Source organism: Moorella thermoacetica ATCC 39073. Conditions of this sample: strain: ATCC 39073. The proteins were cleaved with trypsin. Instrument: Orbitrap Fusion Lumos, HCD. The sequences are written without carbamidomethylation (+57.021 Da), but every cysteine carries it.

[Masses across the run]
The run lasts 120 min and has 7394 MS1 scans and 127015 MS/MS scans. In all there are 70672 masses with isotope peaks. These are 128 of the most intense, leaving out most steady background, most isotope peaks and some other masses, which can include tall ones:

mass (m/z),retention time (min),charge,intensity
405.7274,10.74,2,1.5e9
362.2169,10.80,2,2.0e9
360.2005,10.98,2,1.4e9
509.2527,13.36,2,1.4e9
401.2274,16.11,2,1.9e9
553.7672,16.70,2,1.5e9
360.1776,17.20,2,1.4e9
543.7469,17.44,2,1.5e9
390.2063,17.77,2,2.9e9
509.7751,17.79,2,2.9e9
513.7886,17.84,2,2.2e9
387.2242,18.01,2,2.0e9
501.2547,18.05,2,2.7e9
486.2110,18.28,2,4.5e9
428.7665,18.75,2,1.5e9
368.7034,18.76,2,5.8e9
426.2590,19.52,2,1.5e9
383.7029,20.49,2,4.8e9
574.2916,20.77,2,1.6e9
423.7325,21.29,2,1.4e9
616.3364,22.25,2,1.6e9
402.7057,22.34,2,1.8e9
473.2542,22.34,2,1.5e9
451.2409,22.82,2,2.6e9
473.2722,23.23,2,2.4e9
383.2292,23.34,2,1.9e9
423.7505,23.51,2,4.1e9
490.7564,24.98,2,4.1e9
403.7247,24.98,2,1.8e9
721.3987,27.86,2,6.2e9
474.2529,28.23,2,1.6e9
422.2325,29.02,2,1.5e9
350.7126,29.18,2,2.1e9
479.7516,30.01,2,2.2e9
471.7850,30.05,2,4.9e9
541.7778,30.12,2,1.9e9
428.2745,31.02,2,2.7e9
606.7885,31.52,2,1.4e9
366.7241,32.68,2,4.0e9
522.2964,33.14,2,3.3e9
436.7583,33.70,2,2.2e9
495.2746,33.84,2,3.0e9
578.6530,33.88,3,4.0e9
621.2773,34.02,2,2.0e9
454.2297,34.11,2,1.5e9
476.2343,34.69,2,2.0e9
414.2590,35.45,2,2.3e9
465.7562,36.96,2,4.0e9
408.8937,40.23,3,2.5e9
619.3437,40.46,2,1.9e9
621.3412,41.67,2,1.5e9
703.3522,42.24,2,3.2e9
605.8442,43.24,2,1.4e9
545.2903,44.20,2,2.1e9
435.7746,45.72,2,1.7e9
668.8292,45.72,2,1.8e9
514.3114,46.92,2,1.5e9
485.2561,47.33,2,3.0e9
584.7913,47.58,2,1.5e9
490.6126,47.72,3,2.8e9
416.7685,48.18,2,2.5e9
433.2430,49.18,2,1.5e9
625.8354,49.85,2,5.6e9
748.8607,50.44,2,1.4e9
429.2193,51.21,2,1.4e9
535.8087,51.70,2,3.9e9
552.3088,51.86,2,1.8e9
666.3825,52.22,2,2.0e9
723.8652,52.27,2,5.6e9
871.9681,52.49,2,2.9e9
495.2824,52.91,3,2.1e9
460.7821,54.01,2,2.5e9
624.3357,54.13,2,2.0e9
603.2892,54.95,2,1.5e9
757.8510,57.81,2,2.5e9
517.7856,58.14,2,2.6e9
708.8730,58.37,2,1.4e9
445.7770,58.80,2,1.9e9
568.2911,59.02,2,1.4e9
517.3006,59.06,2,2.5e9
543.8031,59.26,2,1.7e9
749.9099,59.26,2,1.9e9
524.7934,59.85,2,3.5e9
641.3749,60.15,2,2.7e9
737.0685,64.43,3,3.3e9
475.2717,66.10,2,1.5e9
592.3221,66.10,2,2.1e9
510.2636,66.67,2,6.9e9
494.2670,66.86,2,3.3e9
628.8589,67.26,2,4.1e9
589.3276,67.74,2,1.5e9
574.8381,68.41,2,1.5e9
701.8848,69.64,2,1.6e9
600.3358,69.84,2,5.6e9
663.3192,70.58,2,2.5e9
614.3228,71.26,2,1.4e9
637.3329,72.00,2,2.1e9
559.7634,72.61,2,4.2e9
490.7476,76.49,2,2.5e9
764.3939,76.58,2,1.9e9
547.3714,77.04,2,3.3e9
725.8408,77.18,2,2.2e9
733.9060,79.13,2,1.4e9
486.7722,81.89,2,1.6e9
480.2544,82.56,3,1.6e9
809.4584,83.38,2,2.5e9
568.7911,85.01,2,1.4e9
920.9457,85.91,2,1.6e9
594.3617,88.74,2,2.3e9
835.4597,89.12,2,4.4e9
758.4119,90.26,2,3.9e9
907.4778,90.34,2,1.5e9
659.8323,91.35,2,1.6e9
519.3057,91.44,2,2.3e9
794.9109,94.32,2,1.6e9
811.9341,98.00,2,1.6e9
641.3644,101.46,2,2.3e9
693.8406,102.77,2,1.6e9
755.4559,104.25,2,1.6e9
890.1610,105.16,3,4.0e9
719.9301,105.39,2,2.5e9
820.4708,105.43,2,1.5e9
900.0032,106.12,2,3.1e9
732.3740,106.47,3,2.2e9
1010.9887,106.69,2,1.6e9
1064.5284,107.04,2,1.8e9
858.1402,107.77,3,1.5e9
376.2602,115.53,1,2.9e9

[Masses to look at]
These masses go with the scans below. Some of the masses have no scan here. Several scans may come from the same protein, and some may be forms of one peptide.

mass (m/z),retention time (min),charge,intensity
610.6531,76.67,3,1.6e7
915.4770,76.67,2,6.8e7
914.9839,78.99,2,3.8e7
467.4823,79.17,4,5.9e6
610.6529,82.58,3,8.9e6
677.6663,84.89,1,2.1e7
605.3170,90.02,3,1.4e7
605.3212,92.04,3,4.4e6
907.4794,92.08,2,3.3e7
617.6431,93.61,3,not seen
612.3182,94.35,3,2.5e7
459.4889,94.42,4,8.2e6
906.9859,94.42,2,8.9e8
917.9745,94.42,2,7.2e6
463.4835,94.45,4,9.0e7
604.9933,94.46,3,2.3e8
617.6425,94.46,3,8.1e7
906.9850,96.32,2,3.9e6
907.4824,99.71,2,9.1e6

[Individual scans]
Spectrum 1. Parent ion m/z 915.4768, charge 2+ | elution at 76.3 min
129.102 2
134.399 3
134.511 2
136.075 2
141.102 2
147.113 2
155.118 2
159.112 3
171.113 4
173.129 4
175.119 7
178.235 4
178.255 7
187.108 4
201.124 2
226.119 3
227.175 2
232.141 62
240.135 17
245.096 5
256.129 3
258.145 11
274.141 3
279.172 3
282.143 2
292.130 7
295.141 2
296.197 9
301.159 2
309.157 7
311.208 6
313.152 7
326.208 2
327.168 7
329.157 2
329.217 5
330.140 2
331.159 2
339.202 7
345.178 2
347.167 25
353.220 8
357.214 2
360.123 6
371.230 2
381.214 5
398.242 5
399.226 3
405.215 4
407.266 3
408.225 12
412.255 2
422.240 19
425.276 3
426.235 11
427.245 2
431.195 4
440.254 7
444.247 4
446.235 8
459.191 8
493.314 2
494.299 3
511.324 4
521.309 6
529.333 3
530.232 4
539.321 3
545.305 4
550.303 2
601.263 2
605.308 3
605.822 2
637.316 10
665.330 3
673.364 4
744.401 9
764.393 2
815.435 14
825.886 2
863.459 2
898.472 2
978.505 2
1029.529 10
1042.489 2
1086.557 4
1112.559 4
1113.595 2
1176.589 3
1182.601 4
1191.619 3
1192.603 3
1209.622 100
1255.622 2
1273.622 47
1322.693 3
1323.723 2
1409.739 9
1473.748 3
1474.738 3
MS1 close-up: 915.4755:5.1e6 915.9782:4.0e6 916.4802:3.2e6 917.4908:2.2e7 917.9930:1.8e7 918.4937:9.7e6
Peak identities:
y1+: 175.119
y2+: 232.141
y3+: 347.167
y4+: 446.235
y5+: 545.305
y6+: 673.364
y7+: 744.401
y8+: 815.435
y10+: 1029.529
y12+: 1273.622
y12++: 637.316
y14+: 1473.748
b2+: 171.113
b3+: 258.145
b4+: 357.214
b5+: 444.247
b11+: 1086.557
y3-H2O+: 329.157
y3-NH3+: 330.140
y12-CH4SO+: 1209.622
y12-H2O+: 1255.622
y14-CH4SO+: 1409.739
b3-H2O+: 240.135
b4-H2O+: 339.202
b5-H2O+: 426.235
b6-H2O+: 539.321
a4+: 329.217
internal-SV-CO: 159.112
internal-SI-CO: 173.129
internal-SV: 187.108
internal-SI: 201.124
internal-PM[Oxidation]: 245.096
internal-SVS-H2O: 256.129
internal-SVS: 274.141
internal-GSVS: 331.159
internal-PM[Oxidation]D: 360.123
internal-AQVV: 398.242
internal-PM[Oxidation]DV: 459.191
internal-PM[Oxidation]DVA: 530.232
internal-PM[Oxidation]DVAA: 601.263
Best hit: LGSVSIPM[Oxidation]DVAAQVVN[Deamidated]GR (99%)
Source protein: Copper amine oxidase-like protein (Moth_2343, Q2RG10)

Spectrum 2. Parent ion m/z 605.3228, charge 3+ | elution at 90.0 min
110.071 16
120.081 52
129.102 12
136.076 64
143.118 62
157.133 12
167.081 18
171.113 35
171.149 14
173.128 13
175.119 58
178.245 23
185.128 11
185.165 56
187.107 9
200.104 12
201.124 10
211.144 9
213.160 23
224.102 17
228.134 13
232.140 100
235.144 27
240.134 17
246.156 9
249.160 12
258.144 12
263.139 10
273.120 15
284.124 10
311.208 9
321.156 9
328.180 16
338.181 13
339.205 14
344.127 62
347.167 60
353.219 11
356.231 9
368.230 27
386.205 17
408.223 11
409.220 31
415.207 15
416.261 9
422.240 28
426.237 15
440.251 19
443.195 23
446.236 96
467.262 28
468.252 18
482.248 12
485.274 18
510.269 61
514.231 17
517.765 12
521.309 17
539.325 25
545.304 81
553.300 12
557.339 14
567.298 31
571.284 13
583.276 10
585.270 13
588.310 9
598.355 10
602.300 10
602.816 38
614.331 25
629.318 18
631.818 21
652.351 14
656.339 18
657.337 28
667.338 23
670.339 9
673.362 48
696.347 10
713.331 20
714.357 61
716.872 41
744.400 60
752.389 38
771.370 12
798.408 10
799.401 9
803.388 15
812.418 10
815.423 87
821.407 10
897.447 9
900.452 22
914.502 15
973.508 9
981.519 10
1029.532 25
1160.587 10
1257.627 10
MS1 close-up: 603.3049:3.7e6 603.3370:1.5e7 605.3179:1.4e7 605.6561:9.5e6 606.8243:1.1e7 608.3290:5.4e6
Relative to scan 1, this peptide measures about 15.99 Da lighter. Shared peaks include scan 1's y1+, y2+, y3+, y4+, y5+, y6+, y7+ and y10+. Moved by the same mass, divided by the ion's charge: that scan's y12+ to 1257.627, y12++ to 629.318.
Peak identities:
y1+: 175.119
y2+: 232.140
y3+: 347.167
y4+: 446.236
y5+: 545.304
y6+: 673.362
y7+: 744.400
y8++: 408.223
y9+: 914.502
y10+: 1029.532
y12+: 1257.627
y12++: 629.318
b2+: 171.113
b3+: 258.144
b9+: 900.452
y6-NH3+: 656.339
y8-NH3+: 798.408
b3-H2O+: 240.134
b4-H2O+: 339.205
b5-H2O+: 426.237
a2+: 143.118
internal-PMD: 344.127
internal-PMDV: 443.195
internal-PMDVA: 514.231
internal-PMDVAA: 585.270
Best hit: LGSVSIPMDVAAQVVN[Deamidated]GR (99%)
Source protein: Copper amine oxidase-like protein (Moth_2343, Q2RG10)

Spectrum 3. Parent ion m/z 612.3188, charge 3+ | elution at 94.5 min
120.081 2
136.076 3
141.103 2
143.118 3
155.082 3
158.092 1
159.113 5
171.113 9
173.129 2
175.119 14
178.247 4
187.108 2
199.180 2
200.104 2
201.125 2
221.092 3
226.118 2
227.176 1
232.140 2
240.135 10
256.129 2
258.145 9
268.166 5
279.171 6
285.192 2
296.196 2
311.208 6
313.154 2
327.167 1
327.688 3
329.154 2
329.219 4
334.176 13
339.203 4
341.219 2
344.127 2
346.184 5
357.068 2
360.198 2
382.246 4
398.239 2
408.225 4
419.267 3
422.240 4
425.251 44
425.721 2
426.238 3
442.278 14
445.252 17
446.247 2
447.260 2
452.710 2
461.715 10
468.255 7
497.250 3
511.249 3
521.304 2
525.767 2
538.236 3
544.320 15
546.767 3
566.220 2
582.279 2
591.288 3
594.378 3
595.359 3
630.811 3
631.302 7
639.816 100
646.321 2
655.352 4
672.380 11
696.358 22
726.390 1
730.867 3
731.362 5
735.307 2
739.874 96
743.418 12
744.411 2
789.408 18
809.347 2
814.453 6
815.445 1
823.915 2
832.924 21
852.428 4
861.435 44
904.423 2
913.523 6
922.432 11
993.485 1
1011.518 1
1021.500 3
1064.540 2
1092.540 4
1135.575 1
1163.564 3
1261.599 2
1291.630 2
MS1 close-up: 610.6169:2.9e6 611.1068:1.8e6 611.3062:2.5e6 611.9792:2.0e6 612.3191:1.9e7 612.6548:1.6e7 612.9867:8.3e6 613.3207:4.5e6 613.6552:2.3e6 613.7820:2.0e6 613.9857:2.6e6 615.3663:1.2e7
Relative to scan 2, this peptide measures about 20.99 Da heavier. Shared peaks include scan 2's b2+, b3+, y1+ and y2+. Shifted by that mass, divided by the ion's charge: that scan's y12++ to 639.816.
Peak identities:
y1+: 175.119
y2+: 232.140
y3+: 346.184
y4+: 445.252
y5+: 544.320
y6+: 672.380
y7+: 743.418
y8+: 814.453
y9+: 913.523
y10++: 525.767
y11++: 591.288
y12++: 639.816
y13++: 696.358
y14++: 739.874
y15++: 789.408
y16++: 832.924
y17++: 861.435
b2+: 171.113
b3+: 258.145
b9+: 922.432
b10+: 1021.500
b11+: 1092.540
b13+: 1291.630
y1-NH3+: 158.092
y3-NH3+: 329.154
y6-NH3+: 655.352
y7-NH3+: 726.390
y11-H2O++: 582.279
y12-NH3+: 1261.599
y12-H2O++: 630.811
y12-NH3++: 631.302
y14-H2O++: 730.867
y14-NH3++: 731.362
y16-H2O++: 823.915
y17-H2O++: 852.428
b3-H2O+: 240.135
b4-H2O+: 339.203
b5-H2O+: 426.238
b9-H2O+: 904.423
a2+: 143.118
a11+: 1064.540
internal-SV-CO: 159.113
internal-SI-CO: 173.129
internal-SV: 187.108
internal-AQ: 200.104
internal-SI: 201.125
internal-AQVV: 398.239
Best hit: LGSVSIPMDVAAQVVNGR plus a sodium ion in place of a proton (+21.982 Da), site not determined (90%)
Source protein: Copper amine oxidase-like protein (Moth_2343, Q2RG10)

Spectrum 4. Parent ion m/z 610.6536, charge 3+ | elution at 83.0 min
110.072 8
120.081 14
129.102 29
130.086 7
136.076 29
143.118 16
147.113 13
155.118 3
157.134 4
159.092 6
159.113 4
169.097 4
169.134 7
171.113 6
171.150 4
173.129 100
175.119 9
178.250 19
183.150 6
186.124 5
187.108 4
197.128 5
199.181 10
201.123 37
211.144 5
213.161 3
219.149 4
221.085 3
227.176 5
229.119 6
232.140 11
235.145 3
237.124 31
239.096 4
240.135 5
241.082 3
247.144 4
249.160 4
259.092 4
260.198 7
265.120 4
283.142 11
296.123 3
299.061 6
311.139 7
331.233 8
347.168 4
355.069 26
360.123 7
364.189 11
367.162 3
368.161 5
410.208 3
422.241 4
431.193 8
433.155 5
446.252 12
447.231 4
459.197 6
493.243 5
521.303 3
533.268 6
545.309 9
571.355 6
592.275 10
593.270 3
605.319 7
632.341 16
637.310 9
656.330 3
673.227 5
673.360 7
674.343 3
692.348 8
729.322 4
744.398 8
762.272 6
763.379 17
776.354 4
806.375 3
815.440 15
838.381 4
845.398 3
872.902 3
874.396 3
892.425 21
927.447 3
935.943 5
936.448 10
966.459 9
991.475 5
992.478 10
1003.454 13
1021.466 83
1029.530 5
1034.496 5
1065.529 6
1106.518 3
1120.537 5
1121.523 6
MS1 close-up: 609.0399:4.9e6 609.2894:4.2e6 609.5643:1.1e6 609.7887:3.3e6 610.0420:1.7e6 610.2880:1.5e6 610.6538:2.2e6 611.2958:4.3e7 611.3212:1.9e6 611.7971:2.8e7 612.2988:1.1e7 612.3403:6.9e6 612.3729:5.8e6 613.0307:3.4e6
The same neutral mass as scan 1, at another charge, but 7 min later. The peaks in common include that scan's y2+, y3+, y5+, y6+, y7+, y8+, y10+ and y12++.
Peak identities:
y1+: 175.119
y2+: 232.140
y3+: 347.168
y5+: 545.309
y6+: 673.360
y7+: 744.398
y8+: 815.440
y10+: 1029.530
y12++: 637.310
b2+: 171.113
y6-NH3+: 656.330
y7-NH3++: 364.189
y12-CH4SO++: 605.319
b3-H2O+: 240.135
a2+: 143.118
Best hit: LGSVSIPM[Oxidation]DVAAQVVN[Deamidated]GR (90%)
Source protein: Copper amine oxidase-like protein (Moth_2343, Q2RG10)

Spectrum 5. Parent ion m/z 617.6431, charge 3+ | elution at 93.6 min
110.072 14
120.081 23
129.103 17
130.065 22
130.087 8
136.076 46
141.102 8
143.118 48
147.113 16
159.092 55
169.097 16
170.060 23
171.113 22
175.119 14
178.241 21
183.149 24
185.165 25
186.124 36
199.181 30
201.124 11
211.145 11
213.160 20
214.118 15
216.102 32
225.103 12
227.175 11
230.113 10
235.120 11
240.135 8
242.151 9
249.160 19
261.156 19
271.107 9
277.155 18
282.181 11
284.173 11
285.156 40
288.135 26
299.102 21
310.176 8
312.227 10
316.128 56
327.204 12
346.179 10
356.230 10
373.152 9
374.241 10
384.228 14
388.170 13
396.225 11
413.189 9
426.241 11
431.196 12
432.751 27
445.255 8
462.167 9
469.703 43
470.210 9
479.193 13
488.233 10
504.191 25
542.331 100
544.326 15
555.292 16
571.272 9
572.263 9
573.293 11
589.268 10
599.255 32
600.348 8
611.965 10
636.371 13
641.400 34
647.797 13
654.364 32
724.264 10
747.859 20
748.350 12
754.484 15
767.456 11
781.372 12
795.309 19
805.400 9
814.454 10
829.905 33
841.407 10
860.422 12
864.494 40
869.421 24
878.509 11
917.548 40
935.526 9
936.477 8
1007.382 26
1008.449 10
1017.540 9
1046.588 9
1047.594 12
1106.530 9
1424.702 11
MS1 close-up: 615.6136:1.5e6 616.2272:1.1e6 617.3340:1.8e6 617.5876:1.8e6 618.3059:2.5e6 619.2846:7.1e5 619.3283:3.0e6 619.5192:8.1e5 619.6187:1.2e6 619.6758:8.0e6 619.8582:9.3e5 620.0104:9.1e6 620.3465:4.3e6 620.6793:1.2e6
Peak identities:
y1+: 175.119
y3+: 346.179
y4+: 445.255
y5+: 544.326
y8+: 814.454
y12++: 647.797
y14++: 747.859
y17++: 869.421
b2+: 171.113
y17-H2O++: 860.422
b3-H2O+: 240.135
b5-H2O+: 426.241
b7-H2O+: 636.371
a2+: 143.118
prec-NH3+++: 611.965
Best hit: LGSVSIPMDVAAQVVNGR with a calcium ion in place of two protons (+37.947 Da); the site is not settled (40%)
Source protein: Copper amine oxidase-like protein (Moth_2343, Q2RG10), if the peptide is right

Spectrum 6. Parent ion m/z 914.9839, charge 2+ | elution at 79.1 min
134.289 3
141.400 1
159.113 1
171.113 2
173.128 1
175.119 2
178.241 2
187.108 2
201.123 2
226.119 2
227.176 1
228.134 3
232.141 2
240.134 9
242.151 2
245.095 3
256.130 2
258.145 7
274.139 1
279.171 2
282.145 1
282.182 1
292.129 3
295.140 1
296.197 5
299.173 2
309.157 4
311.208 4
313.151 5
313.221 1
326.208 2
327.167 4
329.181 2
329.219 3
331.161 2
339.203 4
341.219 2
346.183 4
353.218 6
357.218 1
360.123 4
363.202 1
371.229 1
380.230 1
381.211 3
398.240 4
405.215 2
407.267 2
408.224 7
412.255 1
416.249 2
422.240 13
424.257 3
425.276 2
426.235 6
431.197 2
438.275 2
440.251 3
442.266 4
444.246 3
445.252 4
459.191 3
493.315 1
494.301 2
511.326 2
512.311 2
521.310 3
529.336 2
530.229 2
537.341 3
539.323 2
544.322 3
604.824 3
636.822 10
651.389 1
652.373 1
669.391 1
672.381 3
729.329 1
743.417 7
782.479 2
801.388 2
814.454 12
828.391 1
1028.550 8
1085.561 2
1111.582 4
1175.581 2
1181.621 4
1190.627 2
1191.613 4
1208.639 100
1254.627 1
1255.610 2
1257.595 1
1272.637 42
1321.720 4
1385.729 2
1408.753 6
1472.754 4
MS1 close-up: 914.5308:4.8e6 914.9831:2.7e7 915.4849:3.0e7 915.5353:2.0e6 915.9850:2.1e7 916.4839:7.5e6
Relative to scan 4, the neutral mass is about 0.99 Da lighter. Shared peaks include scan 4's b2+, y1+ and y2+. Shifted by that mass: that scan's y3+ to 346.183, y5+ to 544.322, y6+ to 672.381, y7+ to 743.417, y8+ to 814.454.
Peak identities:
y1+: 175.119
y2+: 232.141
y3+: 346.183
y4+: 445.252
y5+: 544.322
y6+: 672.381
y7+: 743.417
y8+: 814.454
y10+: 1028.550
y11+: 1175.581
y12+: 1272.637
y12++: 636.822
y13+: 1385.729
y14+: 1472.754
b2+: 171.113
b3+: 258.145
b4+: 357.218
b5+: 444.246
y11-CH4SO+: 1111.582
y12-CH4SO+: 1208.639
y12-H2O+: 1254.627
y12-NH3+: 1255.610
y12-CH4SO++: 604.824
y13-CH4SO+: 1321.720
y14-CH4SO+: 1408.753
b3-H2O+: 240.134
b4-H2O+: 339.203
b5-H2O+: 426.235
b6-H2O+: 539.323
a4+: 329.219
a5+: 416.249
internal-VAA: 242.151
internal-SVS-H2O: 256.130
internal-SVS: 274.139
internal-AQV: 299.173
internal-GSVS: 331.161
internal-PM[Oxidation]D: 360.123
internal-AQVV: 398.240
internal-PM[Oxidation]DV: 459.191
internal-PM[Oxidation]DVA: 530.229
Best hit: LGSVSIPM[Oxidation]DVAAQVVNGR (99%)
Source protein: Copper amine oxidase-like protein (Moth_2343, Q2RG10)

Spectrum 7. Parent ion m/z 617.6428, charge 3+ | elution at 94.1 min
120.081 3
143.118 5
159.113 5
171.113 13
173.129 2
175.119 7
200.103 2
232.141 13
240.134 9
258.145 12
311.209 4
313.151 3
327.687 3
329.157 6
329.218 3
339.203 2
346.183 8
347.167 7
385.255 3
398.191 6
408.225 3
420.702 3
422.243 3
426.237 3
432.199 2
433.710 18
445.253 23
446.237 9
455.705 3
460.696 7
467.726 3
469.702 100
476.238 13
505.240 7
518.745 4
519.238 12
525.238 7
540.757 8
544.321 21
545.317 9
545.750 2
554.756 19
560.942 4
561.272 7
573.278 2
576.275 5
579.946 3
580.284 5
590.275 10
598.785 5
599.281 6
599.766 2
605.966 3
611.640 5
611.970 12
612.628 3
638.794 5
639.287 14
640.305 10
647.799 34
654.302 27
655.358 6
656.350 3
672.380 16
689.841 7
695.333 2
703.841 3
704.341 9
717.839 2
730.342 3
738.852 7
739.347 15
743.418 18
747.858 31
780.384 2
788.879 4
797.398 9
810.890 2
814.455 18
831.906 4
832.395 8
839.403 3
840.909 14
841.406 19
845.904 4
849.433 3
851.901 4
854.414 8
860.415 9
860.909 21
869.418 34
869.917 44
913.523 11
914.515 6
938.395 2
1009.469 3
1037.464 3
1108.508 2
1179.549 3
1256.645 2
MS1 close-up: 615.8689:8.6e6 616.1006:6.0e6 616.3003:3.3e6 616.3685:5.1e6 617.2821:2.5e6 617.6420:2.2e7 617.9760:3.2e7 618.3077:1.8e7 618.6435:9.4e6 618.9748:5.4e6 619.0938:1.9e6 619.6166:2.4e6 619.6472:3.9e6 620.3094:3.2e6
Relative to scan 3, the neutral mass is about 15.97 Da heavier. Shared peaks include that scan's y2+, y3+, y4+, y5+, y6+, y7+, y8+ and y9+. Shifted by that mass, divided by the ion's charge: that scan's b9+ to 938.395, b10+ to 1037.464, b11+ to 1108.508, y12++ to 647.799, y13++ to 704.341.
Peak identities:
y1+: 175.119
y2+: 232.141
y3+: 346.183
y4+: 445.253
y5+: 544.321
y6+: 672.380
y7+: 743.418
y8+: 814.455
y9+: 913.523
y12++: 647.799
y13++: 704.341
y14++: 747.858
y15++: 797.398
y16++: 840.909
y16+++: 560.942
y17++: 869.418
y17+++: 579.946
b2+: 171.113
b3+: 258.145
b9+: 938.395
b10+: 1037.464
b11+: 1108.508
b12+: 1179.549
y3-NH3+: 329.157
y6-NH3+: 655.358
y10-NH3++: 525.238
y12-H2O++: 638.794
y12-NH3++: 639.287
y13-H2O++: 695.333
y14-H2O++: 738.852
y14-NH3++: 739.347
y15-NH3++: 788.879
y16-H2O++: 831.906
y16-NH3++: 832.395
y17-H2O++: 860.415
y17-NH3++: 860.909
b3-H2O+: 240.134
b4-H2O+: 339.203
b5-H2O+: 426.237
a2+: 143.118
a10+: 1009.469
prec-H2O+++: 611.640
prec-NH3+++: 611.970
internal-AQ: 200.103
y16+++ isotope: 561.272
y17+++ isotope: 580.284
y16++ isotope: 841.406
y17++ isotope: 869.917
Best hit: LGSVSIPMDVAAQVVNGR plus a calcium ion in place of two protons (+37.947 Da), site not determined (90%)
Source protein: Copper amine oxidase-like protein (Moth_2343, Q2RG10)

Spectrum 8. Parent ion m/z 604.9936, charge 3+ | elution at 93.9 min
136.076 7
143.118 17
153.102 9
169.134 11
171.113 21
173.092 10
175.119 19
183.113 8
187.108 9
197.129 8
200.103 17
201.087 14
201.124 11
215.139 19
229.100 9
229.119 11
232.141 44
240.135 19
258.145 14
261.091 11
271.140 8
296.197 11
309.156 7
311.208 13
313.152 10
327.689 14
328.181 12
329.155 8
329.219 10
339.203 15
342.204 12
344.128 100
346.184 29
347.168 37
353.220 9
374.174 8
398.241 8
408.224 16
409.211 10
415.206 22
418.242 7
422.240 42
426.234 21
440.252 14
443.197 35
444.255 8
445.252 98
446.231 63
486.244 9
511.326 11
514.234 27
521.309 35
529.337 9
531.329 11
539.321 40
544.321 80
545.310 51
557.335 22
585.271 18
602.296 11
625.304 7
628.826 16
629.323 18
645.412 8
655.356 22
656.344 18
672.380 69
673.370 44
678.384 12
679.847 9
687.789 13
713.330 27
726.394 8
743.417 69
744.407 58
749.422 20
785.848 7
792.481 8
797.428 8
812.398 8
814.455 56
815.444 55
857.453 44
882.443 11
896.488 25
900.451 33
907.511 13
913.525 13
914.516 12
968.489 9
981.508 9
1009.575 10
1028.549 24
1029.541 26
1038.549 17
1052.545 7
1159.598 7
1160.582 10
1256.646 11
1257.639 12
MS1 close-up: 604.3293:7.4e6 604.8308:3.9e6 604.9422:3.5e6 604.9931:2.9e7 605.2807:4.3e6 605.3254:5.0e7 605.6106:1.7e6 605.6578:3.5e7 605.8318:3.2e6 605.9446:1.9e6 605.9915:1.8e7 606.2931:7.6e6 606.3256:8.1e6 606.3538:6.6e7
Compared with scan 2, the neutral mass is about 0.99 Da lighter. Recurring here: that scan's b2+, b3+, b9+, y1+ and y2+. Moved by the same mass: scan 2's y3+ to 346.184, y4+ to 445.252, y5+ to 544.321, y6+ to 672.380, y7+ to 743.417.
Peak identities:
y1+: 175.119
y2+: 232.141
y3+: 346.184
y4+: 445.252
y5+: 544.321
y6+: 672.380
y7+: 743.417
y8+: 814.455
y9+: 913.525
y10+: 1028.549
y11+: 1159.598
y12+: 1256.646
y12++: 628.826
b2+: 171.113
b3+: 258.145
b6+: 557.335
b9+: 900.451
y3-NH3+: 329.155
y6-NH3+: 655.356
y6-NH3++: 328.181
y7-NH3+: 726.394
y8-NH3+: 797.428
y9-NH3+: 896.488
b2-H2O+: 153.102
b3-H2O+: 240.135
b4-H2O+: 339.203
b5-H2O+: 426.234
b6-H2O+: 539.321
b9-H2O+: 882.443
b10-H2O+: 981.508
b11-H2O+: 1052.545
a2+: 143.118
a6+: 529.337
internal-SI-H2O: 183.113
internal-SV: 187.108
internal-AQ: 200.103
internal-SI: 201.124
internal-PM: 229.100
internal-AAQ: 271.140
internal-PMD: 344.128
internal-AQVV: 398.241
internal-PMDV: 443.197
internal-PMDVA: 514.234
internal-PMDVAA: 585.271
y12++ isotope: 629.323
Best hit: LGSVSIPMDVAAQVVNGR (99%)
Source protein: Copper amine oxidase-like protein (Moth_2343, Q2RG10)
Apparently also in the isolation window: AEIFAGLVFDK [z=2] - b2+ 201.087, y3+ 409.211, y6+ 678.384, y7+ 749.422, y9+ 1009.575

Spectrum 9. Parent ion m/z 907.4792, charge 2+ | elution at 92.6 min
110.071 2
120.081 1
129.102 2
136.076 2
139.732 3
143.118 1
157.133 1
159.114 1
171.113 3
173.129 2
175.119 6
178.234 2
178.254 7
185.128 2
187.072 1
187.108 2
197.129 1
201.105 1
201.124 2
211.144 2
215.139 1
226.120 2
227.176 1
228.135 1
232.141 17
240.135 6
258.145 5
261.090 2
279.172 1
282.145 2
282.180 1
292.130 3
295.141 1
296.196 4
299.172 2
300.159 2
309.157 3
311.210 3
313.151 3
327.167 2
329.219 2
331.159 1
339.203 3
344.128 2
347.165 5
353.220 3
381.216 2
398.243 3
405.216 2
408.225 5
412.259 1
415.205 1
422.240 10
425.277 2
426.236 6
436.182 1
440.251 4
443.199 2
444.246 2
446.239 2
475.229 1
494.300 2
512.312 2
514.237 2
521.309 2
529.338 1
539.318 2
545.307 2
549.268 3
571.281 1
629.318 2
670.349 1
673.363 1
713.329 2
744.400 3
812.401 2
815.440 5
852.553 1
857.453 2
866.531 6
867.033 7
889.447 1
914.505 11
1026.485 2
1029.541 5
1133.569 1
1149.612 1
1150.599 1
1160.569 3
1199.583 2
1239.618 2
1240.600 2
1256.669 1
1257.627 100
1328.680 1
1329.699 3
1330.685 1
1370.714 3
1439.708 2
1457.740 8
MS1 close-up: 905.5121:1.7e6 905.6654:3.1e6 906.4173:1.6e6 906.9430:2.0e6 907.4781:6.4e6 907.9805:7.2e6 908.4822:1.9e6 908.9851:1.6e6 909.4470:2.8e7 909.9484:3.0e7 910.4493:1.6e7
Same neutral mass as scan 2, in a different charge state, but 3 min later. The peaks in common include scan 2's y4+, y5+, y6+, y7+, y9+, y10+, y12+ and y12++.
Peak identities:
y1+: 175.119
y2+: 232.141
y3+: 347.165
y4+: 446.239
y5+: 545.307
y6+: 673.363
y7+: 744.400
y8+: 815.440
y9+: 914.505
y10+: 1029.541
y11+: 1160.569
y12+: 1257.627
y12++: 629.318
y13+: 1370.714
y14+: 1457.740
b2+: 171.113
b3+: 258.145
b5+: 444.246
y12-H2O+: 1239.618
y12-NH3+: 1240.600
b3-H2O+: 240.135
b4-H2O+: 339.203
b5-H2O+: 426.236
b6-H2O+: 539.318
a2+: 143.118
internal-SV-CO: 159.114
internal-SI-CO: 173.129
internal-SV: 187.108
internal-SI: 201.124
internal-IP: 211.144
internal-QV: 228.135
internal-AQV: 299.172
internal-GSVS: 331.159
internal-PMD: 344.128
internal-AQVV: 398.243
internal-PMDV: 443.199
internal-PMDVA: 514.237
Best hit: LGSVSIPMDVAAQVVN[Deamidated]GR (99%)
Source protein: Copper amine oxidase-like protein (Moth_2343, Q2RG10)

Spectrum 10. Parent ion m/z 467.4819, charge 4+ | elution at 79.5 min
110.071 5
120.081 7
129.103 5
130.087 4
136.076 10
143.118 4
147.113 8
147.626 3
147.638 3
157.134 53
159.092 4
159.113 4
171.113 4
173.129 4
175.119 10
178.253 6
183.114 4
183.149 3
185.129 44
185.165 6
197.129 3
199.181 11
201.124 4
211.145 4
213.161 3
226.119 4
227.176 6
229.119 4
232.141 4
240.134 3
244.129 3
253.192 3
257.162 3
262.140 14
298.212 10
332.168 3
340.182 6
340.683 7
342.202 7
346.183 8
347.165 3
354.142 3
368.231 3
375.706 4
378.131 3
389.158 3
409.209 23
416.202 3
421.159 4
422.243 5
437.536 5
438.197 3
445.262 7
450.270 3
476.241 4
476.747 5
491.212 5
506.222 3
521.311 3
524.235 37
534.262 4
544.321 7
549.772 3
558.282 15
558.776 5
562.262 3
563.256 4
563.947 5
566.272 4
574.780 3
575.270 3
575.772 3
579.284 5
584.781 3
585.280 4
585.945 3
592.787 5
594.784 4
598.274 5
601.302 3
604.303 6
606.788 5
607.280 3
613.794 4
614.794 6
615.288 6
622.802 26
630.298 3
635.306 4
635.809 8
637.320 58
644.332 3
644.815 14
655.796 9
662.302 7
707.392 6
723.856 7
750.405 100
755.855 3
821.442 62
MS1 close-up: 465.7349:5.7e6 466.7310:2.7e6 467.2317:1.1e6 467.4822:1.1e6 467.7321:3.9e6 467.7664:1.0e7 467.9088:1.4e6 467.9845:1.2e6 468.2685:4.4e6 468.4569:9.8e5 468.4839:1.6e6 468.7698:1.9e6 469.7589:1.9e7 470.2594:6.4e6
Peak identities:
y1+: 175.119
y2+: 232.141
y3+: 346.183
y5+: 544.321
y12++: 655.796
y14++: 755.855
b2+: 171.113
y14-CH4SO++: 723.856
b3-H2O+: 240.134
a2+: 143.118
Best hit: LGSVSIPM[Oxidation]DVAAQVVNGR with a calcium ion in place of two protons (+37.947 Da); the site is not settled (40%)
Source protein: Copper amine oxidase-like protein (Moth_2343, Q2RG10), if the peptide is right

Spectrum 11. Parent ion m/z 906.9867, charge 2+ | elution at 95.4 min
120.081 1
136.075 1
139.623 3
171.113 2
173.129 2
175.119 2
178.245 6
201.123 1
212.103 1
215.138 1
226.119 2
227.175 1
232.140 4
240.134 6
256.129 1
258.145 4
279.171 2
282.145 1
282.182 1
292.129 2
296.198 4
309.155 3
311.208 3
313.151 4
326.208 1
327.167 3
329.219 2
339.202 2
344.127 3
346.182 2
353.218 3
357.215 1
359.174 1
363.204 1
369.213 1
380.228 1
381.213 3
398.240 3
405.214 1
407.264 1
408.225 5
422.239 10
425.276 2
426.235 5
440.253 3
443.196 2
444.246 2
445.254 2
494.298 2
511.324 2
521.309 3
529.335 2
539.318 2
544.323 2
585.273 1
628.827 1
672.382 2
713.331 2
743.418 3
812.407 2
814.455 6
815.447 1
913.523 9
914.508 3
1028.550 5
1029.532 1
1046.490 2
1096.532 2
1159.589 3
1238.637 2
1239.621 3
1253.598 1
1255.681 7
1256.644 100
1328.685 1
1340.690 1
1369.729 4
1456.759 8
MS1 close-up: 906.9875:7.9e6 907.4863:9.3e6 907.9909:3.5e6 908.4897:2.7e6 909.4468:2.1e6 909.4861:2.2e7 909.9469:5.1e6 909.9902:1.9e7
Same neutral mass as scan 8, at another charge. The peaks in common include that scan's y6+, y7+, y8+, y9+, y10+, y11+, y12+ and y12++.
Peak identities:
y1+: 175.119
y2+: 232.140
y3+: 346.182
y4+: 445.254
y5+: 544.323
y6+: 672.382
y7+: 743.418
y8+: 814.455
y9+: 913.523
y10+: 1028.550
y11+: 1159.589
y12+: 1256.644
y12++: 628.827
y13+: 1369.729
y14+: 1456.759
b2+: 171.113
b3+: 258.145
b4+: 357.215
b5+: 444.246
y12-H2O+: 1238.637
y12-NH3+: 1239.621
b3-H2O+: 240.134
b4-H2O+: 339.202
b5-H2O+: 426.235
b6-H2O+: 539.318
a4+: 329.219
internal-SI-CO: 173.129
internal-SI: 201.123
internal-PMD: 344.127
internal-AQVV: 398.240
internal-PMDV: 443.196
internal-PMDVAA: 585.273
Best hit: LGSVSIPMDVAAQVVNGR (99%)
Source protein: Copper amine oxidase-like protein (Moth_2343, Q2RG10)

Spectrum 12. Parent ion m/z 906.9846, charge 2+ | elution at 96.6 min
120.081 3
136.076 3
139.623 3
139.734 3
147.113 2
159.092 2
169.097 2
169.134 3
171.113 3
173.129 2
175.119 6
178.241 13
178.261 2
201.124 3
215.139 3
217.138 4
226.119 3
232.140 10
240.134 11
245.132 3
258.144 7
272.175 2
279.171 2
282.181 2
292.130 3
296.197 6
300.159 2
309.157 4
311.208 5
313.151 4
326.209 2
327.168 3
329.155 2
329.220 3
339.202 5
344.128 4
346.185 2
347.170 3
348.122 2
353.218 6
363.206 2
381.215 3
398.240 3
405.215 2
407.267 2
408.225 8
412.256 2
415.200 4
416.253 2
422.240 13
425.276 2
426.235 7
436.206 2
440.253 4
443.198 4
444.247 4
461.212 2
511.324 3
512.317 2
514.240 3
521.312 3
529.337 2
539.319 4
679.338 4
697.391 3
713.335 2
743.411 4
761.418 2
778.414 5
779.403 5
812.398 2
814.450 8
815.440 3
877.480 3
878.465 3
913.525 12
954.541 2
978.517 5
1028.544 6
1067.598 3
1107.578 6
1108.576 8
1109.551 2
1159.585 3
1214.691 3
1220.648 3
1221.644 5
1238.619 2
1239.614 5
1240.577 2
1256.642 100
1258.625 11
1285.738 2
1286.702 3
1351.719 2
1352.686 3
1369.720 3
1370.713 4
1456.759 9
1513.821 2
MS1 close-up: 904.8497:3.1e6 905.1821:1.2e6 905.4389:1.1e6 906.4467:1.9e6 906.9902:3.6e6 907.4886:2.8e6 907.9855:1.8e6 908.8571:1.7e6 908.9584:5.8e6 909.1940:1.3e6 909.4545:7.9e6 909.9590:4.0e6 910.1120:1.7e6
Same precursor as scan 11. The peaks in common include that scan's y7+, y8+, y9+, y10+, y11+, y12+, y13+ and y14+.
Peak identities:
y1+: 175.119
y2+: 232.140
y3+: 346.185
y7+: 743.411
y8+: 814.450
y9+: 913.525
y10+: 1028.544
y11+: 1159.585
y12+: 1256.642
y13+: 1369.720
y14+: 1456.759
y15++: 778.414
b2+: 171.113
b3+: 258.144
b5+: 444.247
y3-NH3+: 329.155
y12-H2O+: 1238.619
y12-NH3+: 1239.614
y13-NH3+: 1352.686
b3-H2O+: 240.134
b4-H2O+: 339.202
b5-H2O+: 426.235
b6-H2O+: 539.319
a5+: 416.253
internal-SI-CO: 173.129
internal-SI: 201.124
internal-PMD: 344.128
internal-AQVV: 398.240
internal-PMDV: 443.198
y13+ isotope: 1370.713
Best hit: LGSVSIPMDVAAQVVNGR (99%)
Source protein: Copper amine oxidase-like protein (Moth_2343, Q2RG10)

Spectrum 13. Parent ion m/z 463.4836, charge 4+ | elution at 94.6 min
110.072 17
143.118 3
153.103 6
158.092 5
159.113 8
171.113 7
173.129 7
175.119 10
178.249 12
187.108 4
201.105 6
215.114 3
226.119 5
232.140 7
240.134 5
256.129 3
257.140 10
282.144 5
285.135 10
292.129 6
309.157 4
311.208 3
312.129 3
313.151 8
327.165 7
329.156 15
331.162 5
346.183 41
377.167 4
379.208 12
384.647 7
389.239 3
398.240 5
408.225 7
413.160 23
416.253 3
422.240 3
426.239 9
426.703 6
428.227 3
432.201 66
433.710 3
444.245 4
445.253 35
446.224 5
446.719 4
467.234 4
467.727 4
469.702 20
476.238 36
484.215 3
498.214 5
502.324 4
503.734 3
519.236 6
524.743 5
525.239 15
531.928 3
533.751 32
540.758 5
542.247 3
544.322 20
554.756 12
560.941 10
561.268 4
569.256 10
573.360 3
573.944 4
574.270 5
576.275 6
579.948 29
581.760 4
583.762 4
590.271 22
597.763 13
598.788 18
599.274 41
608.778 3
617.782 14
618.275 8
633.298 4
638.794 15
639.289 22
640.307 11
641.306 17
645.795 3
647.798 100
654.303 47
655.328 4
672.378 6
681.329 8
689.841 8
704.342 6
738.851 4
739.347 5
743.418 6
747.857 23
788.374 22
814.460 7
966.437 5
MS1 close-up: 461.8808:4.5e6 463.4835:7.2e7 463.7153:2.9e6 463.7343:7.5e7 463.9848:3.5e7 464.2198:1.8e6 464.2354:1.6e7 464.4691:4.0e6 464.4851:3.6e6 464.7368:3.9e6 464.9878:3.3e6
Same neutral mass as scan 7, at another charge and at about the same time. Shared peaks include that scan's y4+, y5+, y6+, y7+, y8+, y12++, y13++ and y14++.
Peak identities:
y1+: 175.119
y2+: 232.140
y3+: 346.183
y4+: 445.253
y5+: 544.322
y6+: 672.378
y7+: 743.418
y8+: 814.460
y10++: 533.751
y11++: 599.274
y12++: 647.798
y13++: 704.342
y14++: 747.857
b2+: 171.113
b5+: 444.245
y1-NH3+: 158.092
y2-NH3+: 215.114
y3-NH3+: 329.156
y4-NH3+: 428.227
y10-H2O++: 524.743
y10-NH3++: 525.239
y11-H2O++: 590.271
y12-H2O++: 638.794
y12-NH3++: 639.289
y14-H2O++: 738.851
y14-NH3++: 739.347
b2-H2O+: 153.103
b3-H2O+: 240.134
b5-H2O+: 426.239
a2+: 143.118
a5+: 416.253
internal-SV-CO: 159.113
internal-SV: 187.108
internal-GSVS: 331.162
internal-AQVV: 398.240
Best hit: LGSVSIPMDVAAQVVNGR plus a calcium ion in place of two protons (+37.947 Da), site not determined (90%)
Source protein: Copper amine oxidase-like protein (Moth_2343, Q2RG10)

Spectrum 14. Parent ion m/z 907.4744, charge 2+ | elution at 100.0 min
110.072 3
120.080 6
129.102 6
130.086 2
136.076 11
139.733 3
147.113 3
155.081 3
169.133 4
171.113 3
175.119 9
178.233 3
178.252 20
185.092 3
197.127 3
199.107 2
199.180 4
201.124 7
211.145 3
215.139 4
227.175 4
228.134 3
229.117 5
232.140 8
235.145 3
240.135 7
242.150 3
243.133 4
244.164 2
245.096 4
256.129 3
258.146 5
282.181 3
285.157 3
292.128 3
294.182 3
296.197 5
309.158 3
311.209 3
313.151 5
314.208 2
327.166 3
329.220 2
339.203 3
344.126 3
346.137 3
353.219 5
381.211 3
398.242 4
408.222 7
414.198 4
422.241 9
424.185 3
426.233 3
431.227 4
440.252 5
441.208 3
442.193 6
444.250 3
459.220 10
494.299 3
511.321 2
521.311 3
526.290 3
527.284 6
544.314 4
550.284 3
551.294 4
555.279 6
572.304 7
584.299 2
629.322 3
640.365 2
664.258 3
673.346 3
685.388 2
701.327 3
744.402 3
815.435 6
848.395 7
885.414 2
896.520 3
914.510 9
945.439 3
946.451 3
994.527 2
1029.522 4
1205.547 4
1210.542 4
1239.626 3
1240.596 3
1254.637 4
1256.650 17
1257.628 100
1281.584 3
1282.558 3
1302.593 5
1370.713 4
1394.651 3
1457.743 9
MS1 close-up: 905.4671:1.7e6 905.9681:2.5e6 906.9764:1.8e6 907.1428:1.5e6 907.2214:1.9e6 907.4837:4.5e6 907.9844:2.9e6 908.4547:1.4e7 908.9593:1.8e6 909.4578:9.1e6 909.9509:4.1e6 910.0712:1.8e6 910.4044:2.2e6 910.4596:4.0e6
Same precursor as scan 9, but 7 min later. Recurring here: that scan's y7+, y8+, y9+, y10+, y12+, y12++, y13+ and y14+.
Peak identities:
y1+: 175.119
y2+: 232.140
y7+: 744.402
y8+: 815.435
y9+: 914.510
y10+: 1029.522
y12+: 1257.628
y12++: 629.322
y13+: 1370.713
y14+: 1457.743
b2+: 171.113
b3+: 258.146
b5+: 444.250
y12-H2O+: 1239.626
y12-NH3+: 1240.596
b3-H2O+: 240.135
b4-H2O+: 339.203
b5-H2O+: 426.233
internal-VAA: 242.150
internal-PMD: 344.126
internal-AQVV: 398.242
Best hit: LGSVSIPMDVAAQVVN[Deamidated]GR (75%) or LGSVSIPMDVAAQ[Deamidated]VVNGR (25%)
These differ only in where the modification sits.
Source protein: Copper amine oxidase-like protein (Moth_2343, Q2RG10)

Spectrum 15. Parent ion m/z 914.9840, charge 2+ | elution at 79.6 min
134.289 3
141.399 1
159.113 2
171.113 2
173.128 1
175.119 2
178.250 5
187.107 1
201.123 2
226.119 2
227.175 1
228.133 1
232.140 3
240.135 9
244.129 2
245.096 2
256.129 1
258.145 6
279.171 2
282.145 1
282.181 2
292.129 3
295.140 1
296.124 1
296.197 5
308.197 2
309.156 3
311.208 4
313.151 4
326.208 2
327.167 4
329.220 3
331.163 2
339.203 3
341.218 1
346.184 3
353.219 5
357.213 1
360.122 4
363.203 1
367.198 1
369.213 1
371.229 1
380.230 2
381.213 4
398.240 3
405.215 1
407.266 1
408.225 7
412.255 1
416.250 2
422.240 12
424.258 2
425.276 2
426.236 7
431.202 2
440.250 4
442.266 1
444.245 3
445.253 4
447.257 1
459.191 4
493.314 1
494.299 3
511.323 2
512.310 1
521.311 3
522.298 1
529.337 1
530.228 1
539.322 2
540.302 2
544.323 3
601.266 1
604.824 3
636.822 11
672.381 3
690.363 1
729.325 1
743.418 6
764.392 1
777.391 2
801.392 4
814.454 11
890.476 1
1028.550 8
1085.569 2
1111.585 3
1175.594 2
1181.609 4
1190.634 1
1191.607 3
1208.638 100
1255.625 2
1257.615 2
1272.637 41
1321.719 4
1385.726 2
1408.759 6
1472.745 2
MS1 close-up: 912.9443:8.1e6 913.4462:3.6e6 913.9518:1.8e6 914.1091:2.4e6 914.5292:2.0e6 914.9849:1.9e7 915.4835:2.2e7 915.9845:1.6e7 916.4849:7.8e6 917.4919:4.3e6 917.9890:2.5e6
Same precursor as scan 6 and at about the same time. The peaks in common include that scan's y7+, y8+, y10+, y11+, y12+, y12++, y13+ and y14+.
Peak identities:
y1+: 175.119
y2+: 232.140
y3+: 346.184
y4+: 445.253
y5+: 544.323
y6+: 672.381
y7+: 743.418
y8+: 814.454
y10+: 1028.550
y11+: 1175.594
y12+: 1272.637
y12++: 636.822
y13+: 1385.726
y14+: 1472.745
b2+: 171.113
b3+: 258.145
b4+: 357.213
b5+: 444.245
y11-CH4SO+: 1111.585
y12-CH4SO+: 1208.638
y12-NH3+: 1255.625
y12-CH4SO++: 604.824
y13-CH4SO+: 1321.719
y14-CH4SO+: 1408.759
b3-H2O+: 240.135
b4-H2O+: 339.203
b5-H2O+: 426.236
b6-H2O+: 539.322
a4+: 329.220
a5+: 416.250
internal-GSV-H2O: 226.119
internal-GSV: 244.129
internal-GSVS: 331.163
internal-PM[Oxidation]D: 360.122
internal-AQVV: 398.240
internal-PM[Oxidation]DV: 459.191
internal-PM[Oxidation]DVA: 530.228
internal-PM[Oxidation]DVAA: 601.266
Best hit: LGSVSIPM[Oxidation]DVAAQVVNGR (99%)
Source protein: Copper amine oxidase-like protein (Moth_2343, Q2RG10)

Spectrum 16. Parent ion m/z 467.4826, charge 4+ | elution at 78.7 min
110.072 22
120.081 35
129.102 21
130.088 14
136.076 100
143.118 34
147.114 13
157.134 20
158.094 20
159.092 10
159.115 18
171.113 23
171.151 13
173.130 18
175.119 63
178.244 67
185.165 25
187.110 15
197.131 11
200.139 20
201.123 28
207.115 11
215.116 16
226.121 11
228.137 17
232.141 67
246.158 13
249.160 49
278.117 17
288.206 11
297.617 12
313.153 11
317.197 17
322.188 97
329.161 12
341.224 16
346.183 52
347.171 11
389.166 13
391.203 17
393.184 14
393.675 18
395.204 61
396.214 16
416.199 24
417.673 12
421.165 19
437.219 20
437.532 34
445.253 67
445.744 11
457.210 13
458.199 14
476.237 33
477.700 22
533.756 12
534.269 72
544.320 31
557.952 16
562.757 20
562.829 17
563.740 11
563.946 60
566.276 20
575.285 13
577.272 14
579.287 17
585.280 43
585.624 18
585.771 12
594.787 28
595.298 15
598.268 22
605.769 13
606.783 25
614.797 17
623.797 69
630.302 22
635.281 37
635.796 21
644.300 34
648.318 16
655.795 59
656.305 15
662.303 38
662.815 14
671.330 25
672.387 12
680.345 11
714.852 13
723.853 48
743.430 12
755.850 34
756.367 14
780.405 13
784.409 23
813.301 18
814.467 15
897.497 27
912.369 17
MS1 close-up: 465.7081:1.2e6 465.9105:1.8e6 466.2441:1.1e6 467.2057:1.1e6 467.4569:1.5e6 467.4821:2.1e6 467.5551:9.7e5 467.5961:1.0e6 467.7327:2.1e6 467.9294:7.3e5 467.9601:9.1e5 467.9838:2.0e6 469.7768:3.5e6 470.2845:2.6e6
Relative to scan 7, the neutral mass is about 15.99 Da heavier. Recurring here: that scan's y1+, y2+, y3+, y4+, y5+, y6+, y7+ and y8+. Moved by the same mass, divided by the ion's charge: that scan's y12++ to 655.795, y14++ to 755.850.
Peak identities:
y1+: 175.119
y2+: 232.141
y3+: 346.183
y4+: 445.253
y5+: 544.320
y6+: 672.387
y7+: 743.430
y8+: 814.467
y10++: 533.756
y12++: 655.795
y14++: 755.850
b2+: 171.113
y1-NH3+: 158.094
y2-NH3+: 215.116
y3-NH3+: 329.161
y11-H2O++: 598.268
y12-CH4SO++: 623.797
y14-CH4SO++: 723.853
a2+: 143.118
Best hit: LGSVSIPM[Oxidation]DVAAQVVNGR, carrying a calcium ion in place of two protons (+37.947 Da) at an undetermined site (90%)
Source protein: Copper amine oxidase-like protein (Moth_2343, Q2RG10)

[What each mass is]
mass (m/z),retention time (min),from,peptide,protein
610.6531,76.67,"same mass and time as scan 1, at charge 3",LGSVSIPM[Oxidation]DVAAQVVN[Deamidated]GR,Copper amine oxidase-like protein (Q2RG10)
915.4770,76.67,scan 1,LGSVSIPM[Oxidation]DVAAQVVN[Deamidated]GR,Copper amine oxidase-like protein (Q2RG10)
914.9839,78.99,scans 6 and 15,LGSVSIPM[Oxidation]DVAAQVVNGR,Copper amine oxidase-like protein (Q2RG10)
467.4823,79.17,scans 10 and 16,LGSVSIPM[Oxidation]DVAAQVVNGR with a calcium ion in place of two protons (+37.947 Da) (unlocalised),Copper amine oxidase-like protein (Q2RG10)
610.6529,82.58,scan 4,LGSVSIPM[Oxidation]DVAAQVVN[Deamidated]GR,Copper amine oxidase-like protein (Q2RG10)
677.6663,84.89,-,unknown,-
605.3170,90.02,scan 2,LGSVSIPMDVAAQVVN[Deamidated]GR,Copper amine oxidase-like protein (Q2RG10)
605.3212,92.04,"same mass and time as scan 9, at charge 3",LGSVSIPMDVAAQVVN[Deamidated]GR,Copper amine oxidase-like protein (Q2RG10)
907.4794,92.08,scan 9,LGSVSIPMDVAAQVVN[Deamidated]GR,Copper amine oxidase-like protein (Q2RG10)
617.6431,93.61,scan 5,LGSVSIPMDVAAQVVNGR with a calcium ion in place of two protons (+37.947 Da); the site is not settled (only a guess),"Copper amine oxidase-like protein (Q2RG10), if the peptide is right"
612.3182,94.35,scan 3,LGSVSIPMDVAAQVVNGR with a sodium ion in place of a proton (+21.982 Da); the site is not settled,Copper amine oxidase-like protein (Q2RG10)
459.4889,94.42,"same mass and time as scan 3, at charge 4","LGSVSIPMDVAAQVVNGR plus a sodium ion in place of a proton (+21.982 Da), site not determined",Copper amine oxidase-like protein (Q2RG10)
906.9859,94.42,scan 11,LGSVSIPMDVAAQVVNGR,Copper amine oxidase-like protein (Q2RG10)
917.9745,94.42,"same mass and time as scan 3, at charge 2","LGSVSIPMDVAAQVVNGR and a sodium ion in place of a proton (+21.982 Da), position not fixed by the fragments",Copper amine oxidase-like protein (Q2RG10)
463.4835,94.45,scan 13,LGSVSIPMDVAAQVVNGR with a calcium ion in place of two protons (+37.947 Da) (unlocalised),Copper amine oxidase-like protein (Q2RG10)
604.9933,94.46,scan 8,LGSVSIPMDVAAQVVNGR,Copper amine oxidase-like protein (Q2RG10)
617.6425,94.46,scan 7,LGSVSIPMDVAAQVVNGR + a calcium ion in place of two protons (+37.947 Da) (site open),Copper amine oxidase-like protein (Q2RG10)
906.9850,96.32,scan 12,LGSVSIPMDVAAQVVNGR,Copper amine oxidase-like protein (Q2RG10)
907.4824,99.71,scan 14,LGSVSIPMDVAAQVVN[Deamidated]GR (site uncertain),Copper amine oxidase-like protein (Q2RG10)